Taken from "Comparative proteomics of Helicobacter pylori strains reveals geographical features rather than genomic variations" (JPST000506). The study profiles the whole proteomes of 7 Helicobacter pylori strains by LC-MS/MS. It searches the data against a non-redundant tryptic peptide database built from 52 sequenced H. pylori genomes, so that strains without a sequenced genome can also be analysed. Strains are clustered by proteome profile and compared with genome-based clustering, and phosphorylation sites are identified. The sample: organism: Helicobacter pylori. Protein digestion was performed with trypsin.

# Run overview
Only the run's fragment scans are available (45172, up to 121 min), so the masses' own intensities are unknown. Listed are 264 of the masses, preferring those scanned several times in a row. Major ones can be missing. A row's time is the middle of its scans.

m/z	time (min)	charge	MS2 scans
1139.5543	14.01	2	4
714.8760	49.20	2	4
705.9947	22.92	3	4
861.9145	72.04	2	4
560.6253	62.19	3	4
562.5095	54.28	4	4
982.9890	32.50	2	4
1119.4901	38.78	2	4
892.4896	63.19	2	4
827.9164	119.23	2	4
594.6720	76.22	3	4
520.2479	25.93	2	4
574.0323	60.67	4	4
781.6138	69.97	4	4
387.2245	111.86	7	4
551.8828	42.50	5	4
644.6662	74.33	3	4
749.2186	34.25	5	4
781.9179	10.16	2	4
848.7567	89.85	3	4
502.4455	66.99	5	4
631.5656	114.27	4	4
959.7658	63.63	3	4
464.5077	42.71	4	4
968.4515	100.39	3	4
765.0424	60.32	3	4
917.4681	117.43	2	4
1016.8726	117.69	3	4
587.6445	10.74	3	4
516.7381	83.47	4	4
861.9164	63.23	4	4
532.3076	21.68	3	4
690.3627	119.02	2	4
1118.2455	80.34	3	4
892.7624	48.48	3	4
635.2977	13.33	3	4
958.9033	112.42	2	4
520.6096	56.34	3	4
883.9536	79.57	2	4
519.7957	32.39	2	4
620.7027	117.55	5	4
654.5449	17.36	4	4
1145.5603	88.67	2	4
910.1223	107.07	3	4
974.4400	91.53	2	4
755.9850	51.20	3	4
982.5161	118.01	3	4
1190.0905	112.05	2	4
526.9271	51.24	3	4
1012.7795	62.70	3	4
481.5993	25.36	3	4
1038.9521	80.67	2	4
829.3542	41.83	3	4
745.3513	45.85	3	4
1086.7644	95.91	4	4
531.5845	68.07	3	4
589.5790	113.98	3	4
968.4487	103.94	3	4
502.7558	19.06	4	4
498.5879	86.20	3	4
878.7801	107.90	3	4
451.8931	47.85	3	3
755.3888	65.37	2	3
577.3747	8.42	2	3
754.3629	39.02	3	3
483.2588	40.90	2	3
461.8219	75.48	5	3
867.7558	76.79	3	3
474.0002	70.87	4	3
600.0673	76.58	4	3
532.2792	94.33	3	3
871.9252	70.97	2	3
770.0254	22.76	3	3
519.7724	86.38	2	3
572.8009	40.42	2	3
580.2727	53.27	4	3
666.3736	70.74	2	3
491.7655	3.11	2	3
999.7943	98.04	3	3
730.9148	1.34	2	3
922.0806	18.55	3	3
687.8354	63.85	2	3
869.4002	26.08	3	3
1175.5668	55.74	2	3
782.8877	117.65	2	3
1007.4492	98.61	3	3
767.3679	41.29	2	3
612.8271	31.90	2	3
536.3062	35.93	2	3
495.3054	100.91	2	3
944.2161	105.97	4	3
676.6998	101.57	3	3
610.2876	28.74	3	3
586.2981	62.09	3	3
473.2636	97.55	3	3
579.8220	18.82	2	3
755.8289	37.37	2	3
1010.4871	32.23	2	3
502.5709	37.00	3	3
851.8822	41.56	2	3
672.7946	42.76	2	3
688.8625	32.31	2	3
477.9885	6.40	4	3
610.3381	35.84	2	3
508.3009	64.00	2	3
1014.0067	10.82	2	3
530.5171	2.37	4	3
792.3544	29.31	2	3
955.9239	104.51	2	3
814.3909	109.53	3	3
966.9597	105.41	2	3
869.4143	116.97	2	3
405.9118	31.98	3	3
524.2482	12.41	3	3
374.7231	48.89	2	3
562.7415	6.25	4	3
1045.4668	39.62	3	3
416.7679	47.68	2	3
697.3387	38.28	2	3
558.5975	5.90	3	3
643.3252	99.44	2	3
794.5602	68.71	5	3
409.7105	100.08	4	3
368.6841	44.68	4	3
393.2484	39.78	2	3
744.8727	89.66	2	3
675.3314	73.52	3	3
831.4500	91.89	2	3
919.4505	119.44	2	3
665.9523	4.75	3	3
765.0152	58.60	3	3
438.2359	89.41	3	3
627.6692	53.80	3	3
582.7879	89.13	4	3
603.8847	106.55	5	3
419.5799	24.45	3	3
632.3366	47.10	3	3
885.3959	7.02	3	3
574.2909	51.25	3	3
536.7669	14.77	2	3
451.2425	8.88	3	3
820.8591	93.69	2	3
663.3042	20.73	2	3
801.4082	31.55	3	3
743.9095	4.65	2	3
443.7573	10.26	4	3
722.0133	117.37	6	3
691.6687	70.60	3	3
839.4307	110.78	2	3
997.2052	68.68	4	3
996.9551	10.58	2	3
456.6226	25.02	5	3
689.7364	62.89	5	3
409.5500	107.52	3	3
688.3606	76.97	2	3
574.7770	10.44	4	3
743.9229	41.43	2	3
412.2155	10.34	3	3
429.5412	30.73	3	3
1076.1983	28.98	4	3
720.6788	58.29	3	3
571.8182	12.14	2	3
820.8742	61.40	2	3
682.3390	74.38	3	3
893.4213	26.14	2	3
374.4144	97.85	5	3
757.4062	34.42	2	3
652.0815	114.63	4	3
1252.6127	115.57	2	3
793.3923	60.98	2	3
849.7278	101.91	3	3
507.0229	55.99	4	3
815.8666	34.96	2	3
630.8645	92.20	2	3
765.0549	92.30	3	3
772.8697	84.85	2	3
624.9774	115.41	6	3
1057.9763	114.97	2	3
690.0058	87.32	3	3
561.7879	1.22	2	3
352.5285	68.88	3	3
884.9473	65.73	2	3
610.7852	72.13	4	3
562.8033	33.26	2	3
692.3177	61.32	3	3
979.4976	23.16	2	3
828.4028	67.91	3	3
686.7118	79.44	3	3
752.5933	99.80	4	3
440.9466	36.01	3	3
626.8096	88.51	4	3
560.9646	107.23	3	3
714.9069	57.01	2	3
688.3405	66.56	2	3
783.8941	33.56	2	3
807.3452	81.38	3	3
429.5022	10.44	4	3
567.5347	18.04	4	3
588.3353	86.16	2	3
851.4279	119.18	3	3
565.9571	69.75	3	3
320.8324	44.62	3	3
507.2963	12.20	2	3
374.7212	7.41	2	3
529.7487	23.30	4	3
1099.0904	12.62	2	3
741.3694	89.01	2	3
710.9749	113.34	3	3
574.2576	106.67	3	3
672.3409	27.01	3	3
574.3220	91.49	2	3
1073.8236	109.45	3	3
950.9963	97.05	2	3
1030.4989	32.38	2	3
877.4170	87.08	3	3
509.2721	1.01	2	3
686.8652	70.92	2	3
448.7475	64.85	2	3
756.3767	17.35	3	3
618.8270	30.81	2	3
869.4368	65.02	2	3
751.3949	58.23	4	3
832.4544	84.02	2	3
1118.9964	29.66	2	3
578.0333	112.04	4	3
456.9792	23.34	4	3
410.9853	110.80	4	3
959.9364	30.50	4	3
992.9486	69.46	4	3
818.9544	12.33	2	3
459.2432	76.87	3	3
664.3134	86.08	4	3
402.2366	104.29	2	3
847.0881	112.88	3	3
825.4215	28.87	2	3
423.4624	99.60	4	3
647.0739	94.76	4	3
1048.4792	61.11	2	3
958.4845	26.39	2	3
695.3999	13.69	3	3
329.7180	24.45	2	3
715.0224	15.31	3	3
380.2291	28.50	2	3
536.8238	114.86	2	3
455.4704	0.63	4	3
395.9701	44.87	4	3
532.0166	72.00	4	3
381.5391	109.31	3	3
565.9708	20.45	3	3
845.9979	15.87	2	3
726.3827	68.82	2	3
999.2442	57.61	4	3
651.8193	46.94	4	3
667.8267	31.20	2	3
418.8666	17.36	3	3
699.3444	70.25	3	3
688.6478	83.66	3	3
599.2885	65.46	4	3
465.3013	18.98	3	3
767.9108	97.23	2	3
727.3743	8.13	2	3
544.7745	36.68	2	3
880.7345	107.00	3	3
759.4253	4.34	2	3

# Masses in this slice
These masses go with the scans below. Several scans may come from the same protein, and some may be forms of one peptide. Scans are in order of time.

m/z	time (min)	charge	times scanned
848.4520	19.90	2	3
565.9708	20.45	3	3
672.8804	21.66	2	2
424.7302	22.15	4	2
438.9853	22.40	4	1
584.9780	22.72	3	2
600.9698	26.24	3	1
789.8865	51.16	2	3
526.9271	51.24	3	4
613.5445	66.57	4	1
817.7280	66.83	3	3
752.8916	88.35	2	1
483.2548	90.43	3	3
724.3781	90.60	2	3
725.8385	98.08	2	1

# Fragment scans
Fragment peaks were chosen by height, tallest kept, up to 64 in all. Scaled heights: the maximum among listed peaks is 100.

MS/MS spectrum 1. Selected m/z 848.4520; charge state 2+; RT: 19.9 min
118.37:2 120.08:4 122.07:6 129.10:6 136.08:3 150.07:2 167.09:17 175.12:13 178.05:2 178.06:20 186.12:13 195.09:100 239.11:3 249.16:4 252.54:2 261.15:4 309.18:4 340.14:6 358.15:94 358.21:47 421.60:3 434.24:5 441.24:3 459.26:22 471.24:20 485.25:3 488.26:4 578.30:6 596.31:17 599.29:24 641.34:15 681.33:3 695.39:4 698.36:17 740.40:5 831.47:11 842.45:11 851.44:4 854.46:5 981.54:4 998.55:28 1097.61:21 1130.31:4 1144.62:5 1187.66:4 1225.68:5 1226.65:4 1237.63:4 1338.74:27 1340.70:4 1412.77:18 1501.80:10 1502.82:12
Fragment matches: y2 261.15 | y3 358.21 | y4 459.26 | y5 596.31 | y6 695.39 | y7 842.45 | y9 998.55 | y10 1097.61 | y11 1225.68 | y12 1338.74 | y13 1501.80 | b2 195.09 | b3 358.15 | b4 471.24 | b5 599.29 | b6 698.36 | b8 854.46 | b11 1237.63 | y1-H2O 129.10 | y4-H2O 441.24 | y5-H2O 578.30 | b3-H2O 340.14 | b6-NH3 681.33 | a2 167.09 | int(HT) 239.11 | int(FVHT) 485.25 | Imm-F 120.08 | Imm-Y 136.08 | y13 M+1 1502.82
Candidate: GHYLQVGVFVHTPNK - very high

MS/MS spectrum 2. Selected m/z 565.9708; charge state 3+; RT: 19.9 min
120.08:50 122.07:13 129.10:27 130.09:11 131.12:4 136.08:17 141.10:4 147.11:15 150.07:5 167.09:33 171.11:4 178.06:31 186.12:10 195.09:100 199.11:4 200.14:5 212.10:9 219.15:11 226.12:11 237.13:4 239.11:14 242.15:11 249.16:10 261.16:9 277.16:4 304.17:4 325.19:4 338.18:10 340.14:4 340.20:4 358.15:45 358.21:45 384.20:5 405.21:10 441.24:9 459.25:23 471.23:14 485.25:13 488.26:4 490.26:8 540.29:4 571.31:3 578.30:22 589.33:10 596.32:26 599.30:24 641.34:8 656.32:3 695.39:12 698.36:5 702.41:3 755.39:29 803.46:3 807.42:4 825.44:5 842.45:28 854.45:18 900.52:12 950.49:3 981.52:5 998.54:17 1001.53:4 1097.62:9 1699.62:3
Same neutral mass as scan 1, in a different charge state and at about the same time. Shared peaks include that scan's y2, y3, y4, y5, y6, y7, y9 and y10.
Fragment matches: y1 147.11 | y2 261.16 | y3 358.21 | y4 459.25 | y5 596.32 | y6 695.39 | y7 842.45 | y9 998.54 | y10 1097.62 | b2 195.09 | b3 358.15 | b4 471.23 | b5 599.30 | b6 698.36 | b7 755.39 | b8 854.45 | b9 1001.53 | y1-H2O 129.10 | y1-NH3 130.09 | y3-H2O 340.20 | y4-H2O 441.24 | y5-H2O 578.30 | y9-NH3 981.52 | b3-H2O 340.14 | a2 167.09 | int(TP-CO) 171.11 | int(TP) 199.11 | int(PN) 212.10 | int(VH) 237.13 | int(HT) 239.11 | int(LQ) 242.15 | int(YL-CO) 249.16 | int(YL) 277.16 | int(GVF) 304.17 | int(VHT) 338.18 | int(FVH) 384.20 | int(YLQ) 405.21 | int(FVHT) 485.25 | Imm-F 120.08 | Imm-Y 136.08
Candidate: GHYLQVGVFVHTPNK - very high

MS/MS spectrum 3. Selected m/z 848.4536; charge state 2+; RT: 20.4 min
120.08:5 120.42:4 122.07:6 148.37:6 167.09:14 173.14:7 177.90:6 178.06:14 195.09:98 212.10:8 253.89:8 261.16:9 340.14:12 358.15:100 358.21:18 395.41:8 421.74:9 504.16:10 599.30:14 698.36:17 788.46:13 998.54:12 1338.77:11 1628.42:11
The same neutral mass as scan 2, in a different charge state and at about the same time. The peaks in common include that scan's b2, b3, b5, b6, y2, y3 and y9.
Fragment matches: y2 261.16 | y3 358.21 | y9 998.54 | y12 1338.77 | b2 195.09 | b3 358.15 | b5 599.30 | b6 698.36 | b3-H2O 340.14 | a2 167.09 | int(PN) 212.10 | Imm-F 120.08
Candidate: GHYLQVGVFVHTPNK - high

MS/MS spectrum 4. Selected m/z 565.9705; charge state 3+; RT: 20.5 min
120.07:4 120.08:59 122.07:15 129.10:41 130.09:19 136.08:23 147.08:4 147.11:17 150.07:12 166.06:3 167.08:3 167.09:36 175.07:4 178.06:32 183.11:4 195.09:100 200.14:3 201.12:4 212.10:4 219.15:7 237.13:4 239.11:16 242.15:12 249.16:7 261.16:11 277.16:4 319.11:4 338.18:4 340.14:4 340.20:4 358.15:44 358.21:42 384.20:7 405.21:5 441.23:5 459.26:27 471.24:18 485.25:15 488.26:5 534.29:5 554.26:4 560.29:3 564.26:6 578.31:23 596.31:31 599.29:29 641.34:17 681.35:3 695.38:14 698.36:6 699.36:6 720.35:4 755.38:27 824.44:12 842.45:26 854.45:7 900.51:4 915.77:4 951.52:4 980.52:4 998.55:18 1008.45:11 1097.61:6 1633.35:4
Same neutral mass as scan 1, at another charge. Shared peaks include that scan's y2, y3, y4, y5, y6, y7, y9 and y10.
Fragment matches: y1 147.11 | y2 261.16 | y3 358.21 | y4 459.26 | y5 596.31 | y6 695.38 | y7 842.45 | y9 998.55 | y10 1097.61 | b2 195.09 | b3 358.15 | b4 471.24 | b5 599.29 | b6 698.36 | b7 755.38 | b8 854.45 | y1-H2O 129.10 | y1-NH3 130.09 | y3-H2O 340.20 | y5-H2O 578.31 | y7-H2O 824.44 | b3-H2O 340.14 | a2 167.09 | precursor-NH3^3 560.29 | int(PN) 212.10 | int(VH) 237.13 | int(HT) 239.11 | int(LQ) 242.15 | int(YL-CO) 249.16 | int(YL) 277.16 | int(VHT) 338.18 | int(FVH) 384.20 | int(YLQ) 405.21 | int(FVHT) 485.25 | Imm-F 120.08 | Imm-Y 136.08
Candidate: GHYLQVGVFVHTPNK - very high

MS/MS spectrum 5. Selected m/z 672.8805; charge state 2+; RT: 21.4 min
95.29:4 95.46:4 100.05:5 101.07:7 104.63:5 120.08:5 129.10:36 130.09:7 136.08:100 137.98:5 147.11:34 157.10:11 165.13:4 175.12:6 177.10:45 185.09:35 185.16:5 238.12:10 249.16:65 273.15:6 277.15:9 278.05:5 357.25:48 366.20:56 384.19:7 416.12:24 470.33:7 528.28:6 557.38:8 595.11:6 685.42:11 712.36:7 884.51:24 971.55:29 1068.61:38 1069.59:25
Fragment matches: y1 147.11 | y3 357.25 | y4 470.33 | y6 685.42 | y8 884.51 | y9 971.55 | y10 1068.61 | b2 277.15 | y1-H2O 129.10 | y1-NH3 130.09 | a2 249.16 | int(PS-CO) 157.10 | int(PS) 185.09 | int(PSAQ) 384.19 | Imm-Q 101.07 | Imm-Y 136.08
Candidate: YLPSAQSQLPLK - very high

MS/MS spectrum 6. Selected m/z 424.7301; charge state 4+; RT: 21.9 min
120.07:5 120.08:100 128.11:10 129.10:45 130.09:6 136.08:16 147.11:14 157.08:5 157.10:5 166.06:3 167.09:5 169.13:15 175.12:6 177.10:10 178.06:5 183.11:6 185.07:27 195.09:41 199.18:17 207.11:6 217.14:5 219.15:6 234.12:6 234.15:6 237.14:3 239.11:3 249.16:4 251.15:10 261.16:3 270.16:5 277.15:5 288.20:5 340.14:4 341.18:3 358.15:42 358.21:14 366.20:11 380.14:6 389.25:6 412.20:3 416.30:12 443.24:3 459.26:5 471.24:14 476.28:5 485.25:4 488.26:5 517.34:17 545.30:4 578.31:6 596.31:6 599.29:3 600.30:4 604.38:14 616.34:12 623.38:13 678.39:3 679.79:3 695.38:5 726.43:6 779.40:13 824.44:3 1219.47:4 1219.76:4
Same neutral mass as scan 2, at another charge, but 2 min later. Shared peaks include scan 2's b4, b5, y1, y2, y3, y4, y5 and y6.
Fragment matches: y1 147.11 | y2 261.16 | y3 358.21 | y4 459.26 | y5 596.31 | y6 695.38 | b2 195.09 | b3 358.15 | b4 471.24 | b5 599.29 | y1-H2O 129.10 | y1-NH3 130.09 | y3-NH3 341.18 | y5-H2O 578.31 | y7-H2O 824.44 | b3-H2O 340.14 | a2 167.09 | a4 443.24 | int(VG) 157.10 | int(VH) 237.14 | int(HT) 239.11 | int(YL-CO) 249.16 | int(YL) 277.15 | int(FVHT) 485.25 | Imm-F 120.08 | Imm-Y 136.08
Candidate: GHYLQVGVFVHTPNK - very high

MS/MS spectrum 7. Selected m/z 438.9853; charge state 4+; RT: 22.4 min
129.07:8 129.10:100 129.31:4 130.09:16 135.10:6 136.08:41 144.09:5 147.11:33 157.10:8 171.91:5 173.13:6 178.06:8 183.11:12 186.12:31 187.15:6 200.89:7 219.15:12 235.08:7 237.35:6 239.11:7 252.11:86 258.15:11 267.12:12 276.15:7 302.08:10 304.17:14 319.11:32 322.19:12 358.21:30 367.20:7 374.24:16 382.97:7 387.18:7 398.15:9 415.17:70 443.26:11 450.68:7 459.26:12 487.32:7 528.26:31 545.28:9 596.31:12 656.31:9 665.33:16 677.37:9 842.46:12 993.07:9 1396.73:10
Compared with scan 3, this peptide measures about 57.02 Da heavier. Shared peaks include that scan's y3. Moved by the same mass: scan 3's b2 to 252.11, b3 to 415.17, b5 to 656.31.
Fragment matches: y1 147.11 | y3 358.21 | y4 459.26 | y5 596.31 | y7 842.46 | b2 252.11 | b3 415.17 | b4 528.26 | b5 656.31 | y1-H2O 129.10 | y1-NH3 130.09 | y6-H2O 677.37 | int(VG) 157.10 | int(HT) 239.11 | int(GVF) 304.17 | Imm-Y 136.08
Candidate: [Carbamidomethyl]-GHYLQVGVFVHTPNK - low or GH[Carbamidomethyl]YLQVGVFVHTPNK - very low
Too few site-determining ions to place the modification firmly.

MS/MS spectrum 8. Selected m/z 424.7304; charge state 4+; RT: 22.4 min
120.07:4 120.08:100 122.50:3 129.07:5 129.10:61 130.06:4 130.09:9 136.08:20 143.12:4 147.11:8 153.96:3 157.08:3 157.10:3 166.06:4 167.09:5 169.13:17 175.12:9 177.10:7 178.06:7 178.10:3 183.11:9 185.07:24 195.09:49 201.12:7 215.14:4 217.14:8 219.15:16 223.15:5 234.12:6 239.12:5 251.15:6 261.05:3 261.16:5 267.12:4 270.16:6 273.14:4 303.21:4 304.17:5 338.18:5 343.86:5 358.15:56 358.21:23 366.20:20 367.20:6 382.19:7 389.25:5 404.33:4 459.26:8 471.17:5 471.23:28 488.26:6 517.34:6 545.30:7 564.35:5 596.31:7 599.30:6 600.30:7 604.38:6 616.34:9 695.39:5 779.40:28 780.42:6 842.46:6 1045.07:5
Same neutral mass as scan 3, in a different charge state, but 2 min later. Recurring here: that scan's b2, b3, b5, y2 and y3.
Fragment matches: y1 147.11 | y2 261.16 | y3 358.21 | y4 459.26 | y5 596.31 | y6 695.39 | y7 842.46 | b2 195.09 | b3 358.15 | b4 471.23 | b5 599.30 | y1-H2O 129.10 | y1-NH3 130.09 | a2 167.09 | int(VG) 157.10 | int(HT) 239.12 | int(GVF) 304.17 | int(VHT) 338.18 | Imm-F 120.08 | Imm-Y 136.08
Candidate: GHYLQVGVFVHTPNK - very high

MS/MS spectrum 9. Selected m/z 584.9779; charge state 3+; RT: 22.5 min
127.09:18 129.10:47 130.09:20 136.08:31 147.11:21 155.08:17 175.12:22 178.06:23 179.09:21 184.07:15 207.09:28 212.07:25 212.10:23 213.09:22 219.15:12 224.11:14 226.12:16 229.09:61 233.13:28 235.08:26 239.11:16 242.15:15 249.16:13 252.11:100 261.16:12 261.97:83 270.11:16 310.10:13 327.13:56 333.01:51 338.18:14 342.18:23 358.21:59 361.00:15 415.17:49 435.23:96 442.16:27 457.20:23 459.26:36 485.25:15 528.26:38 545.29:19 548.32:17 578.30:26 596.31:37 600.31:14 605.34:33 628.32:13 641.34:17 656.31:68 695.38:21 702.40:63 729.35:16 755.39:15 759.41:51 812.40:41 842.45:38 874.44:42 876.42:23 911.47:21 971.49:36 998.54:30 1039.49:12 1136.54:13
Against scan 3, the neutral mass is about 57.02 Da heavier. Recurring here: scan 3's y2, y3 and y9. Shifted by that mass: that scan's b2 to 252.11, b3 to 415.17, b5 to 656.31, b6 to 755.39.
Fragment matches: y1 147.11 | y2 261.16 | y3 358.21 | y4 459.26 | y5 596.31 | y6 695.38 | y7 842.45 | y9 998.54 | b2 252.11 | b3 415.17 | b4 528.26 | b5 656.31 | b6 755.39 | b7 812.40 | b8 911.47 | y1-H2O 129.10 | y1-NH3 130.09 | y5-H2O 578.30 | a2 224.11 | a5 628.32 | int(VHT) 338.18 | int(VHTP) 435.23 | int(FVHT) 485.25 | Imm-Y 136.08
Candidate: [Carbamidomethyl]-GHYLQVGVFVHTPNK - low or GH[Carbamidomethyl]YLQVGVFVHTPNK - very low
Too few site-determining ions to place the modification firmly.

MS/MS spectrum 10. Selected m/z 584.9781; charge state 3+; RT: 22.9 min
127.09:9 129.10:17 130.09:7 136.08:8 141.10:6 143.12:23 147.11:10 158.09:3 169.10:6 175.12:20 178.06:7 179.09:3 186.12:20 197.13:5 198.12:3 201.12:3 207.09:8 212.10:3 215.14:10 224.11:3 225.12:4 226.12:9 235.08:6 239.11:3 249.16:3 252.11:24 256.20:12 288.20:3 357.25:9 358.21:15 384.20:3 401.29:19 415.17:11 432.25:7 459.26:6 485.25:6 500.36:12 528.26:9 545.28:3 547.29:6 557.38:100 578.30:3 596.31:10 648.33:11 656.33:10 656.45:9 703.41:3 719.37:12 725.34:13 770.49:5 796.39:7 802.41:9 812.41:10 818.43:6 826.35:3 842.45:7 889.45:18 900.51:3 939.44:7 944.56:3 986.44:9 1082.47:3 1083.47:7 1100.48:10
Against scan 3, this peptide measures about 57.02 Da heavier. Recurring here: that scan's y3. Moved by the same mass: that scan's b2 to 252.11, b3 to 415.17, b5 to 656.33.
Fragment matches: y1 147.11 | y3 358.21 | y4 459.26 | y5 596.31 | y7 842.45 | b2 252.11 | b3 415.17 | b4 528.26 | b5 656.33 | b7 812.41 | y1-H2O 129.10 | y1-NH3 130.09 | y5-H2O 578.30 | a2 224.11 | int(FVH) 384.20 | int(FVHT) 485.25 | Imm-Y 136.08
Candidate: [Carbamidomethyl]-GHYLQVGVFVHTPNK - low or GH[Carbamidomethyl]YLQVGVFVHTPNK - very low
Too few site-determining ions to place the modification firmly.

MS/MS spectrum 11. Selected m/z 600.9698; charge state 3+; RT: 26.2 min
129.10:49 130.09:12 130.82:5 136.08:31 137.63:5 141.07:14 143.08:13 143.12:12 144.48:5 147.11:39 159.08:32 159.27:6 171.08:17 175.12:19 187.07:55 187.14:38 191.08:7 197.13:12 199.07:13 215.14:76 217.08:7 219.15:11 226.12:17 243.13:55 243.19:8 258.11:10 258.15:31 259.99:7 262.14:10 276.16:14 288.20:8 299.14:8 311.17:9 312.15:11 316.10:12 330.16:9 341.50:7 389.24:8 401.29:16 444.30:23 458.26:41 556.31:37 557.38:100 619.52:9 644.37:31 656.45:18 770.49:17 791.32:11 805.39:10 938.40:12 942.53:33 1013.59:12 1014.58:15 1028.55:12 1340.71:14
Fragment matches: y1 147.11 | y2 276.16 | y3 389.24 | y8 1028.55 | y11 1340.71 | b2 243.13 | b3 330.16 | y1-H2O 129.10 | y1-NH3 130.09 | y2-H2O 258.15 | b3-H2O 312.15 | a2 215.14
Candidate: IESMPQSHFNQIIEK - very high
Further peaks fit a co-eluting peptide: GEAGDNVGVLLR (2+, m/z 600.32): y1 175.12 | b2 187.07 | b3 258.11 | y2 288.20 | y3 401.29 | y5 557.38 | y6 656.45 | y7 770.49 | y9 942.53

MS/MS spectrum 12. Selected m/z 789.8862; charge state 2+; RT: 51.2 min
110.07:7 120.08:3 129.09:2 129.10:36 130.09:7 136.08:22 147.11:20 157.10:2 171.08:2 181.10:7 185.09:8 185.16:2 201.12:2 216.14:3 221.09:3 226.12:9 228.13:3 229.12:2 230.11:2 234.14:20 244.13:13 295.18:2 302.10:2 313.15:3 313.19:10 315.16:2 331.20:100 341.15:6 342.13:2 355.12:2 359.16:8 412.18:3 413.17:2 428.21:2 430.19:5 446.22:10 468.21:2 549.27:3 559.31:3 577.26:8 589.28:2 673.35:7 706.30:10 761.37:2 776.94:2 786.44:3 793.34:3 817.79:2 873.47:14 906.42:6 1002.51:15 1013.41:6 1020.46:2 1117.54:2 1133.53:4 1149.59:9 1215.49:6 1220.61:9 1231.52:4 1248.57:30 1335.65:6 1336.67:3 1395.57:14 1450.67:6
Fragment matches: y1 147.11 | y2 234.14 | y3 331.20 | y4 446.22 | y5 559.31 | y6 673.35 | y7 786.44 | y8 873.47 | y9 1002.51 | y10 1149.59 | y11 1220.61 | y12 1335.65 | y13 1450.67 | b2 244.13 | b3 359.16 | b4 430.19 | b5 577.26 | b7 793.34 | b8 906.42 | b9 1020.46 | b11 1248.57 | y1-H2O 129.10 | y1-NH3 130.09 | y3-H2O 313.19 | y4-H2O 428.21 | b2-H2O 226.12 | b3-H2O 341.15 | b3-NH3 342.13 | b4-H2O 412.18 | b4-NH3 413.17 | a2 216.14 | a5 549.27 | int(PS-CO) 157.10 | int(PS) 185.09 | int(SL) 201.12 | int(LN) 228.13 | int(LD) 229.12 | int(DDA) 302.10 | int(SLN) 315.16 | Imm-F 120.08
Candidate: KDDAFESLNLDPSK - very high

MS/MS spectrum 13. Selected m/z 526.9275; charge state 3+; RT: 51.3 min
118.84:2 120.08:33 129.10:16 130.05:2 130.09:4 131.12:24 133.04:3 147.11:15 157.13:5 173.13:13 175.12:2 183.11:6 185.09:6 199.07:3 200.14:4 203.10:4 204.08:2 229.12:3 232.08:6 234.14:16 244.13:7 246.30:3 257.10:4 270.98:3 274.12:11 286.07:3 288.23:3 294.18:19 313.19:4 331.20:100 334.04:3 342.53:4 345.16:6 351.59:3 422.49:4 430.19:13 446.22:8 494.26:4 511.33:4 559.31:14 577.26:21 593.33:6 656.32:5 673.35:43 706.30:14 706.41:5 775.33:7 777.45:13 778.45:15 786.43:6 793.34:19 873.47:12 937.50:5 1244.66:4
Same neutral mass as scan 12, at another charge and at about the same time. The peaks in common include scan 12's y1, y2, y3, y4, y5, y6, y7 and y8.
Fragment matches: y1 147.11 | y2 234.14 | y3 331.20 | y4 446.22 | y5 559.31 | y6 673.35 | y7 786.43 | y8 873.47 | b2 244.13 | b4 430.19 | b5 577.26 | b6 706.30 | b7 793.34 | y1-H2O 129.10 | y1-NH3 130.09 | y3-H2O 313.19 | y6-NH3 656.32 | b7-H2O 775.33 | int(PS) 185.09 | int(LD) 229.12 | Imm-F 120.08
Candidate: KDDAFESLNLDPSK - very high
Further peaks fit a co-eluting peptide: IC[Carbamidomethyl]AIVAEFK (2+, m/z 525.79): b2 274.12 | y2 294.18 | b3 345.16 | y4 494.26 | y5 593.33 | y6 706.41 | y7 777.45

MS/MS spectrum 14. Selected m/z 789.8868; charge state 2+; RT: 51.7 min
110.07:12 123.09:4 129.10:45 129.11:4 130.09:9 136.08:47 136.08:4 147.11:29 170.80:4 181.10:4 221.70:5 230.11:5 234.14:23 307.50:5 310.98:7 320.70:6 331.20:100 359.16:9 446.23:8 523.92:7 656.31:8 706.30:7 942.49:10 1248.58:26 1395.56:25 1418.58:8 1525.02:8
The same precursor as scan 12. Recurring here: that scan's b3, b11, y1, y2, y3 and y4.
Fragment matches: y1 147.11 | y2 234.14 | y3 331.20 | y4 446.23 | b3 359.16 | b6 706.30 | b11 1248.58 | y1-H2O 129.10 | y1-NH3 130.09
Candidate: KDDAFESLNLDPSK - high

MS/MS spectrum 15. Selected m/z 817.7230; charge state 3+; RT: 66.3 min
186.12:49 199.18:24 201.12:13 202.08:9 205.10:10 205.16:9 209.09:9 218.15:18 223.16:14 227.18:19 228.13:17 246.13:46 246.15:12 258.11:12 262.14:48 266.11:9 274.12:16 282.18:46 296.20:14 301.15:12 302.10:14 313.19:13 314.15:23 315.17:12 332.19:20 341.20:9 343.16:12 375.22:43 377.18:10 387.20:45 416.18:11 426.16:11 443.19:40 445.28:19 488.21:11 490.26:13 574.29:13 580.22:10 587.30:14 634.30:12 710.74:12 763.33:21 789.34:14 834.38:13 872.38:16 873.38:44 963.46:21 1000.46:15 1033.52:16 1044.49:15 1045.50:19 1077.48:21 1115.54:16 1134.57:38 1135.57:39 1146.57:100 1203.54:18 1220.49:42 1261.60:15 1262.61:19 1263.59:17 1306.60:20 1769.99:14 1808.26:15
Fragment matches: y2 262.14 | y3 375.22 | y4 490.26 | y7 834.38 | y10 1146.57 | y11 1261.60 | b2 301.15 | b3 416.18 | b6 763.33 | b8 963.46 | b9 1077.48 | int(DDA) 302.10 | int(PSK) 313.19 | int(SLN) 315.17 | int(NLD) 343.16 | y11 M+1 1262.61
Candidate: K[Carbamidomethyl]DDAFESLNLDPSKQESDLDK - low or [Carbamidomethyl]-KDDAFESLNLDPSKQESDLDK - very low
Too few site-determining ions to place the modification firmly.

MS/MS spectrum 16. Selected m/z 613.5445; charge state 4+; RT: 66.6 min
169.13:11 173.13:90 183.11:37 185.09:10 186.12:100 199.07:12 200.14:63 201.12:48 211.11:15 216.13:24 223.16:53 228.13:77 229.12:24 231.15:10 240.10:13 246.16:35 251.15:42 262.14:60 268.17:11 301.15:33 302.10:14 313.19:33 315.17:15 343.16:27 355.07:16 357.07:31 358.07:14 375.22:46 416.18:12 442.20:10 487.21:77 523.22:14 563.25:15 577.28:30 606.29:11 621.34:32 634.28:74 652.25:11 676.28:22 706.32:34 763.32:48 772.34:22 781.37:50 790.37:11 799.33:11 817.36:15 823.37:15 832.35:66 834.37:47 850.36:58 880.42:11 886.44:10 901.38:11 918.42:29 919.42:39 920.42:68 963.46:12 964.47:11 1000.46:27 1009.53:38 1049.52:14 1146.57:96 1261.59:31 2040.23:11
Fragment matches: y2 262.14 | y3 375.22 | y5 577.28 | y6 706.32 | y7 834.37 | y9 1049.52 | y10 1146.57 | y11 1261.59 | b1 186.12 | b2 301.15 | b3 416.18 | b4 487.21 | b5 634.28 | b6 763.32 | b7 850.36 | b8 963.46 | y7-NH3 817.36 | b7-H2O 832.35 | a5 606.29 | int(SL-CO) 173.13 | int(SL-H2O) 183.11 | int(PS) 185.09 | int(LN-CO) 200.14 | int(SL) 201.12 | int(SK) 216.13 | int(LN) 228.13 | int(LD) 229.12 | int(DDA) 302.10 | int(PSK) 313.19 | int(SLN) 315.17 | int(NLD) 343.16
Candidate: [Carbamidomethyl]-KDDAFESLNLDPSKQESDLDK - moderate or K[Carbamidomethyl]DDAFESLNLDPSKQESDLDK - very low
Too few site-determining ions to place the modification firmly.

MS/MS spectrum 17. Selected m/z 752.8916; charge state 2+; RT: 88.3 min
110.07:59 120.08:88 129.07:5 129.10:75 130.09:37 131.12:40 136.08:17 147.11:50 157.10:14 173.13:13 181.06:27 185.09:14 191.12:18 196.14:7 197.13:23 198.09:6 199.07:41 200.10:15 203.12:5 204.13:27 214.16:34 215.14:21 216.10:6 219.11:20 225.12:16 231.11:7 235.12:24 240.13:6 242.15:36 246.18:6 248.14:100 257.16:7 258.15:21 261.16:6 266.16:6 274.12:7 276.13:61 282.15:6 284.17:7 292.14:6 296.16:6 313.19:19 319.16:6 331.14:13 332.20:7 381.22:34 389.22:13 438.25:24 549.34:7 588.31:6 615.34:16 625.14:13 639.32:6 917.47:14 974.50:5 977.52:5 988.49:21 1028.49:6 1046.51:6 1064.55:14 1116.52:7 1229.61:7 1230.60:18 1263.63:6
Fragment matches: y1 147.11 | y2 284.17 | y3 381.22 | y7 917.47 | b1 129.07 | b2 276.13 | b3 389.22 | b5 588.31 | y1-H2O 129.10 | y1-NH3 130.09 | y2-H2O 266.16 | y5-NH3 639.32 | a2 248.14 | int(LQA) 313.19 | Imm-H 110.07 | Imm-F 120.08
Candidate: [Carbamidomethyl]-AFLQAFNQFPHK - moderate

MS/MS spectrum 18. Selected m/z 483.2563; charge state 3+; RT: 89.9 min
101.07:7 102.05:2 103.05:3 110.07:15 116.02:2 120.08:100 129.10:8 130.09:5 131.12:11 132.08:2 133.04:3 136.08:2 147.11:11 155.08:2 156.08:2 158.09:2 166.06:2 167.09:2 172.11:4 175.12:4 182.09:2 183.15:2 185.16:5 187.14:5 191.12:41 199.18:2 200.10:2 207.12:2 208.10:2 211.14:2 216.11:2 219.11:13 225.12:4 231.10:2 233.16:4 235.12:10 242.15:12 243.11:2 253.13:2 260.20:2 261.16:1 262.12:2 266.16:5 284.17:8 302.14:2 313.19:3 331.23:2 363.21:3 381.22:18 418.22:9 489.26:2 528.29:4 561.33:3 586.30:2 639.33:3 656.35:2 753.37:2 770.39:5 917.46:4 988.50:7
Fragment matches: y1 147.11 | y2 284.17 | y3 381.22 | y3^2 191.12 | y4 528.29 | y5 656.35 | y6 770.39 | y7 917.46 | y8 988.50 | b2 219.11 | y1-H2O 129.10 | y1-NH3 130.09 | y2-H2O 266.16 | y3-H2O 363.21 | y5-NH3 639.33 | y6-NH3 753.37 | int(QA-CO) 172.11 | int(QA) 200.10 | int(PH-CO) 207.12 | int(FL-CO) 233.16 | int(PH) 235.12 | int(LQ) 242.15 | int(NQ) 243.11 | int(FL) 261.16 | int(FN) 262.12 | int(LQA) 313.19 | Imm-Q 101.07 | Imm-H 110.07 | Imm-F 120.08
Candidate: AFLQAFNQFPHK - very high

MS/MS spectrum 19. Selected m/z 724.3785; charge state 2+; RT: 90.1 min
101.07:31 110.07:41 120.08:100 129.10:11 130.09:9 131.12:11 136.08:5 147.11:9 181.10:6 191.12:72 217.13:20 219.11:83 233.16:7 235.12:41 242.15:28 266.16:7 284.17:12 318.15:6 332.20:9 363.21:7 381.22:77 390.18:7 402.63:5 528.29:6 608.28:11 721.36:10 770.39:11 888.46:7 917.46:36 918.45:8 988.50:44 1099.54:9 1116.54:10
The same neutral mass as scan 18, in a different charge state and at about the same time. Recurring here: scan 18's b2, y1, y2, y3, y4, y6, y7 and y8.
Fragment matches: y1 147.11 | y2 284.17 | y3 381.22 | y4 528.29 | y6 770.39 | y7 917.46 | y8 988.50 | y9 1116.54 | b2 219.11 | b3 332.20 | y1-H2O 129.10 | y1-NH3 130.09 | y2-H2O 266.16 | y3-H2O 363.21 | y9-NH3 1099.54 | a2 191.12 | int(PH) 235.12 | int(LQ) 242.15 | int(FNQ) 390.18 | Imm-Q 101.07 | Imm-H 110.07 | Imm-F 120.08
Candidate: AFLQAFNQFPHK - very high

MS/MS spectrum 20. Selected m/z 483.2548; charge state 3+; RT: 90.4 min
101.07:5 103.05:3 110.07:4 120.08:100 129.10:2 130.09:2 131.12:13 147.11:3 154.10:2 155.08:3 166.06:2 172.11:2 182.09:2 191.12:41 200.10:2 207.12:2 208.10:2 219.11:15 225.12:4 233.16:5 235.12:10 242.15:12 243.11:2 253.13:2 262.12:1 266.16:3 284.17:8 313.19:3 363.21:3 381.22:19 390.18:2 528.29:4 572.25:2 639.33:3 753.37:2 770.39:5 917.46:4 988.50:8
Same neutral mass as scan 19, at another charge and at about the same time. Shared peaks include scan 19's b2, y1, y2, y3, y4, y6, y7 and y8.
Fragment matches: y1 147.11 | y2 284.17 | y3 381.22 | y3^2 191.12 | y4 528.29 | y6 770.39 | y7 917.46 | y8 988.50 | b2 219.11 | y1-H2O 129.10 | y1-NH3 130.09 | y2-H2O 266.16 | y3-H2O 363.21 | y5-NH3 639.33 | y6-NH3 753.37 | int(QA-CO) 172.11 | int(QA) 200.10 | int(PH-CO) 207.12 | int(PH) 235.12 | int(LQ) 242.15 | int(NQ) 243.11 | int(FN) 262.12 | int(LQA) 313.19 | int(FNQ) 390.18 | Imm-Q 101.07 | Imm-H 110.07 | Imm-F 120.08
Candidate: AFLQAFNQFPHK - very high

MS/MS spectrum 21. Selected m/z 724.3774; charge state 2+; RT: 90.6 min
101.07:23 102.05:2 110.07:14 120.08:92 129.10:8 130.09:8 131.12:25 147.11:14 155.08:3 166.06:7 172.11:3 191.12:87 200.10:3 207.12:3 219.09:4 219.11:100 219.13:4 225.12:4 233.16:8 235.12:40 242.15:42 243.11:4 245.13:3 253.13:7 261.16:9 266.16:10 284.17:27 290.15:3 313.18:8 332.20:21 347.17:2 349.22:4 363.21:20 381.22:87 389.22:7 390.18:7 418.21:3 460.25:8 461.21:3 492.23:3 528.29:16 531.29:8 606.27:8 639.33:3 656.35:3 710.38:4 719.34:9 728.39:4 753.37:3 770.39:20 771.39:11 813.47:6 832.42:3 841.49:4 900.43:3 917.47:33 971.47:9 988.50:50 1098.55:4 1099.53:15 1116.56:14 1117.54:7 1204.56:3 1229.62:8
Same precursor as scan 19. Recurring here: that scan's y1, y2, y3, y4, y6, y7, y8 and y9.
Fragment matches: y1 147.11 | y2 284.17 | y3 381.22 | y4 528.29 | y5 656.35 | y6 770.39 | y7 917.47 | y8 988.50 | y9 1116.56 | b2 219.11 | b3 332.20 | b4 460.25 | b5 531.29 | y1-H2O 129.10 | y1-NH3 130.09 | y2-H2O 266.16 | y3-H2O 363.21 | y5-NH3 639.33 | y6-NH3 753.37 | y7-NH3 900.43 | y8-NH3 971.47 | y9-NH3 1099.53 | a2 191.12 | int(QA-CO) 172.11 | int(QA) 200.10 | int(PH-CO) 207.12 | int(FL-CO) 233.16 | int(PH) 235.12 | int(LQ) 242.15 | int(NQ) 243.11 | int(FP) 245.13 | int(FL) 261.16 | int(LQA) 313.18 | int(QAF) 347.17 | int(FLQ) 389.22 | int(FNQ) 390.18 | int(QAFN) 461.21 | Imm-Q 101.07 | Imm-H 110.07 | Imm-F 120.08
Candidate: AFLQAFNQFPHK - very high

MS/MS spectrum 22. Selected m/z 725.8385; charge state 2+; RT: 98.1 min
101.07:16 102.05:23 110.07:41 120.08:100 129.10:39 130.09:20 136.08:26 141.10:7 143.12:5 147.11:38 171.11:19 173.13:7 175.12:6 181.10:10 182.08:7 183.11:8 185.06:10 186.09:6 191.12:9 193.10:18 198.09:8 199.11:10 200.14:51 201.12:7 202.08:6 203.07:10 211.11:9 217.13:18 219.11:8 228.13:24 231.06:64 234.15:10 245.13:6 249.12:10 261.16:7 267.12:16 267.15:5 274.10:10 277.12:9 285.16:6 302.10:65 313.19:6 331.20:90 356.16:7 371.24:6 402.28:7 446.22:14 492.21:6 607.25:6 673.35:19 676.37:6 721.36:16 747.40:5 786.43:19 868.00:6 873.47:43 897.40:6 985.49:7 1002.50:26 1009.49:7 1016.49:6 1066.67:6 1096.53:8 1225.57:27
Relative to scan 12, the neutral mass is about 128.10 Da lighter. Recurring here: that scan's y1, y2, y3, y4, y6, y7, y8 and y9. Shifted by that mass: scan 12's b3 to 231.06 (b2 here), b4 to 302.10 (b3 here).
Fragment matches: y1 147.11 | y2 234.15 | y3 331.20 | y4 446.22 | y6 673.35 | y7 786.43 | y8 873.47 | y9 1002.50 | b2 231.06 | b3 302.10 | y1-H2O 129.10 | y1-NH3 130.09 | y3-H2O 313.19 | a2 203.07 | a3 274.10 | int(SL-CO) 173.13 | int(SL-H2O) 183.11 | int(AF-CO) 191.12 | int(LN-CO) 200.14 | int(SL) 201.12 | int(AF) 219.11 | int(LN) 228.13 | int(FE-CO) 249.12 | int(FE) 277.12 | Imm-E 102.05 | Imm-F 120.08
Candidate: DDAFESLNLDPSK - very high

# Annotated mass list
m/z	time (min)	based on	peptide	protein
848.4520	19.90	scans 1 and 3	GHYLQVGVFVHTPNK	a variant or close relative of SPOR domain-containing protein (A0A7K1NY59)
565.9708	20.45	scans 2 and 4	GHYLQVGVFVHTPNK	a variant or close relative of SPOR domain-containing protein (A0A7K1NY59)
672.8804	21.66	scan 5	YLPSAQSQLPLK	Uncharacterized protein (A0A0B2F1V6)
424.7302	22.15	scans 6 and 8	GHYLQVGVFVHTPNK	a variant or close relative of SPOR domain-containing protein (A0A7K1NY59)
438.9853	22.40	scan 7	[Carbamidomethyl]-GHYLQVGVFVHTPNK (uncertain)	a variant or close relative of SPOR domain-containing protein (A0A7K1NY59), if the peptide is right
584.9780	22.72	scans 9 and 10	[Carbamidomethyl]-GHYLQVGVFVHTPNK (uncertain)	a variant or close relative of SPOR domain-containing protein (A0A7K1NY59), if the peptide is right
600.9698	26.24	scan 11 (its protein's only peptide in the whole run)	IESMPQSHFNQIIEK	protein adenylyltransferase (A0AAE7TRL3) (rests on one peptide)
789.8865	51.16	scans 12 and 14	KDDAFESLNLDPSK	SPOR domain-containing protein (A0A7K1NY59)
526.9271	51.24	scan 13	KDDAFESLNLDPSK	SPOR domain-containing protein (A0A7K1NY59)
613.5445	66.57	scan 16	[Carbamidomethyl]-KDDAFESLNLDPSKQESDLDK (site uncertain)	SPOR domain-containing protein (A0A7K1NY59)
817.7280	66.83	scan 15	K[Carbamidomethyl]DDAFESLNLDPSKQESDLDK (site uncertain)	SPOR domain-containing protein (A0A7K1NY59)
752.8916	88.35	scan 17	[Carbamidomethyl]-AFLQAFNQFPHK (uncertain)	SPOR domain-containing protein (A0A7K1NY59), if the peptide is right
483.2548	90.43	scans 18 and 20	AFLQAFNQFPHK	SPOR domain-containing protein (A0A7K1NY59)
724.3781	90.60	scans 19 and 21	AFLQAFNQFPHK	SPOR domain-containing protein (A0A7K1NY59)
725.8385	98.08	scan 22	DDAFESLNLDPSK	SPOR domain-containing protein (A0A7K1NY59)

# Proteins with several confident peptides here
- Scans 1, 2, 3, 4, 6, 8, 12, 13, 14, 15, 16, 18, 19, 20, 21 and 22: 5 peptides of SPOR domain-containing protein (F7218_00255, A0A7K1NY59) or of its close relatives. Scans 7, 9, 10 and 17 may belong here too.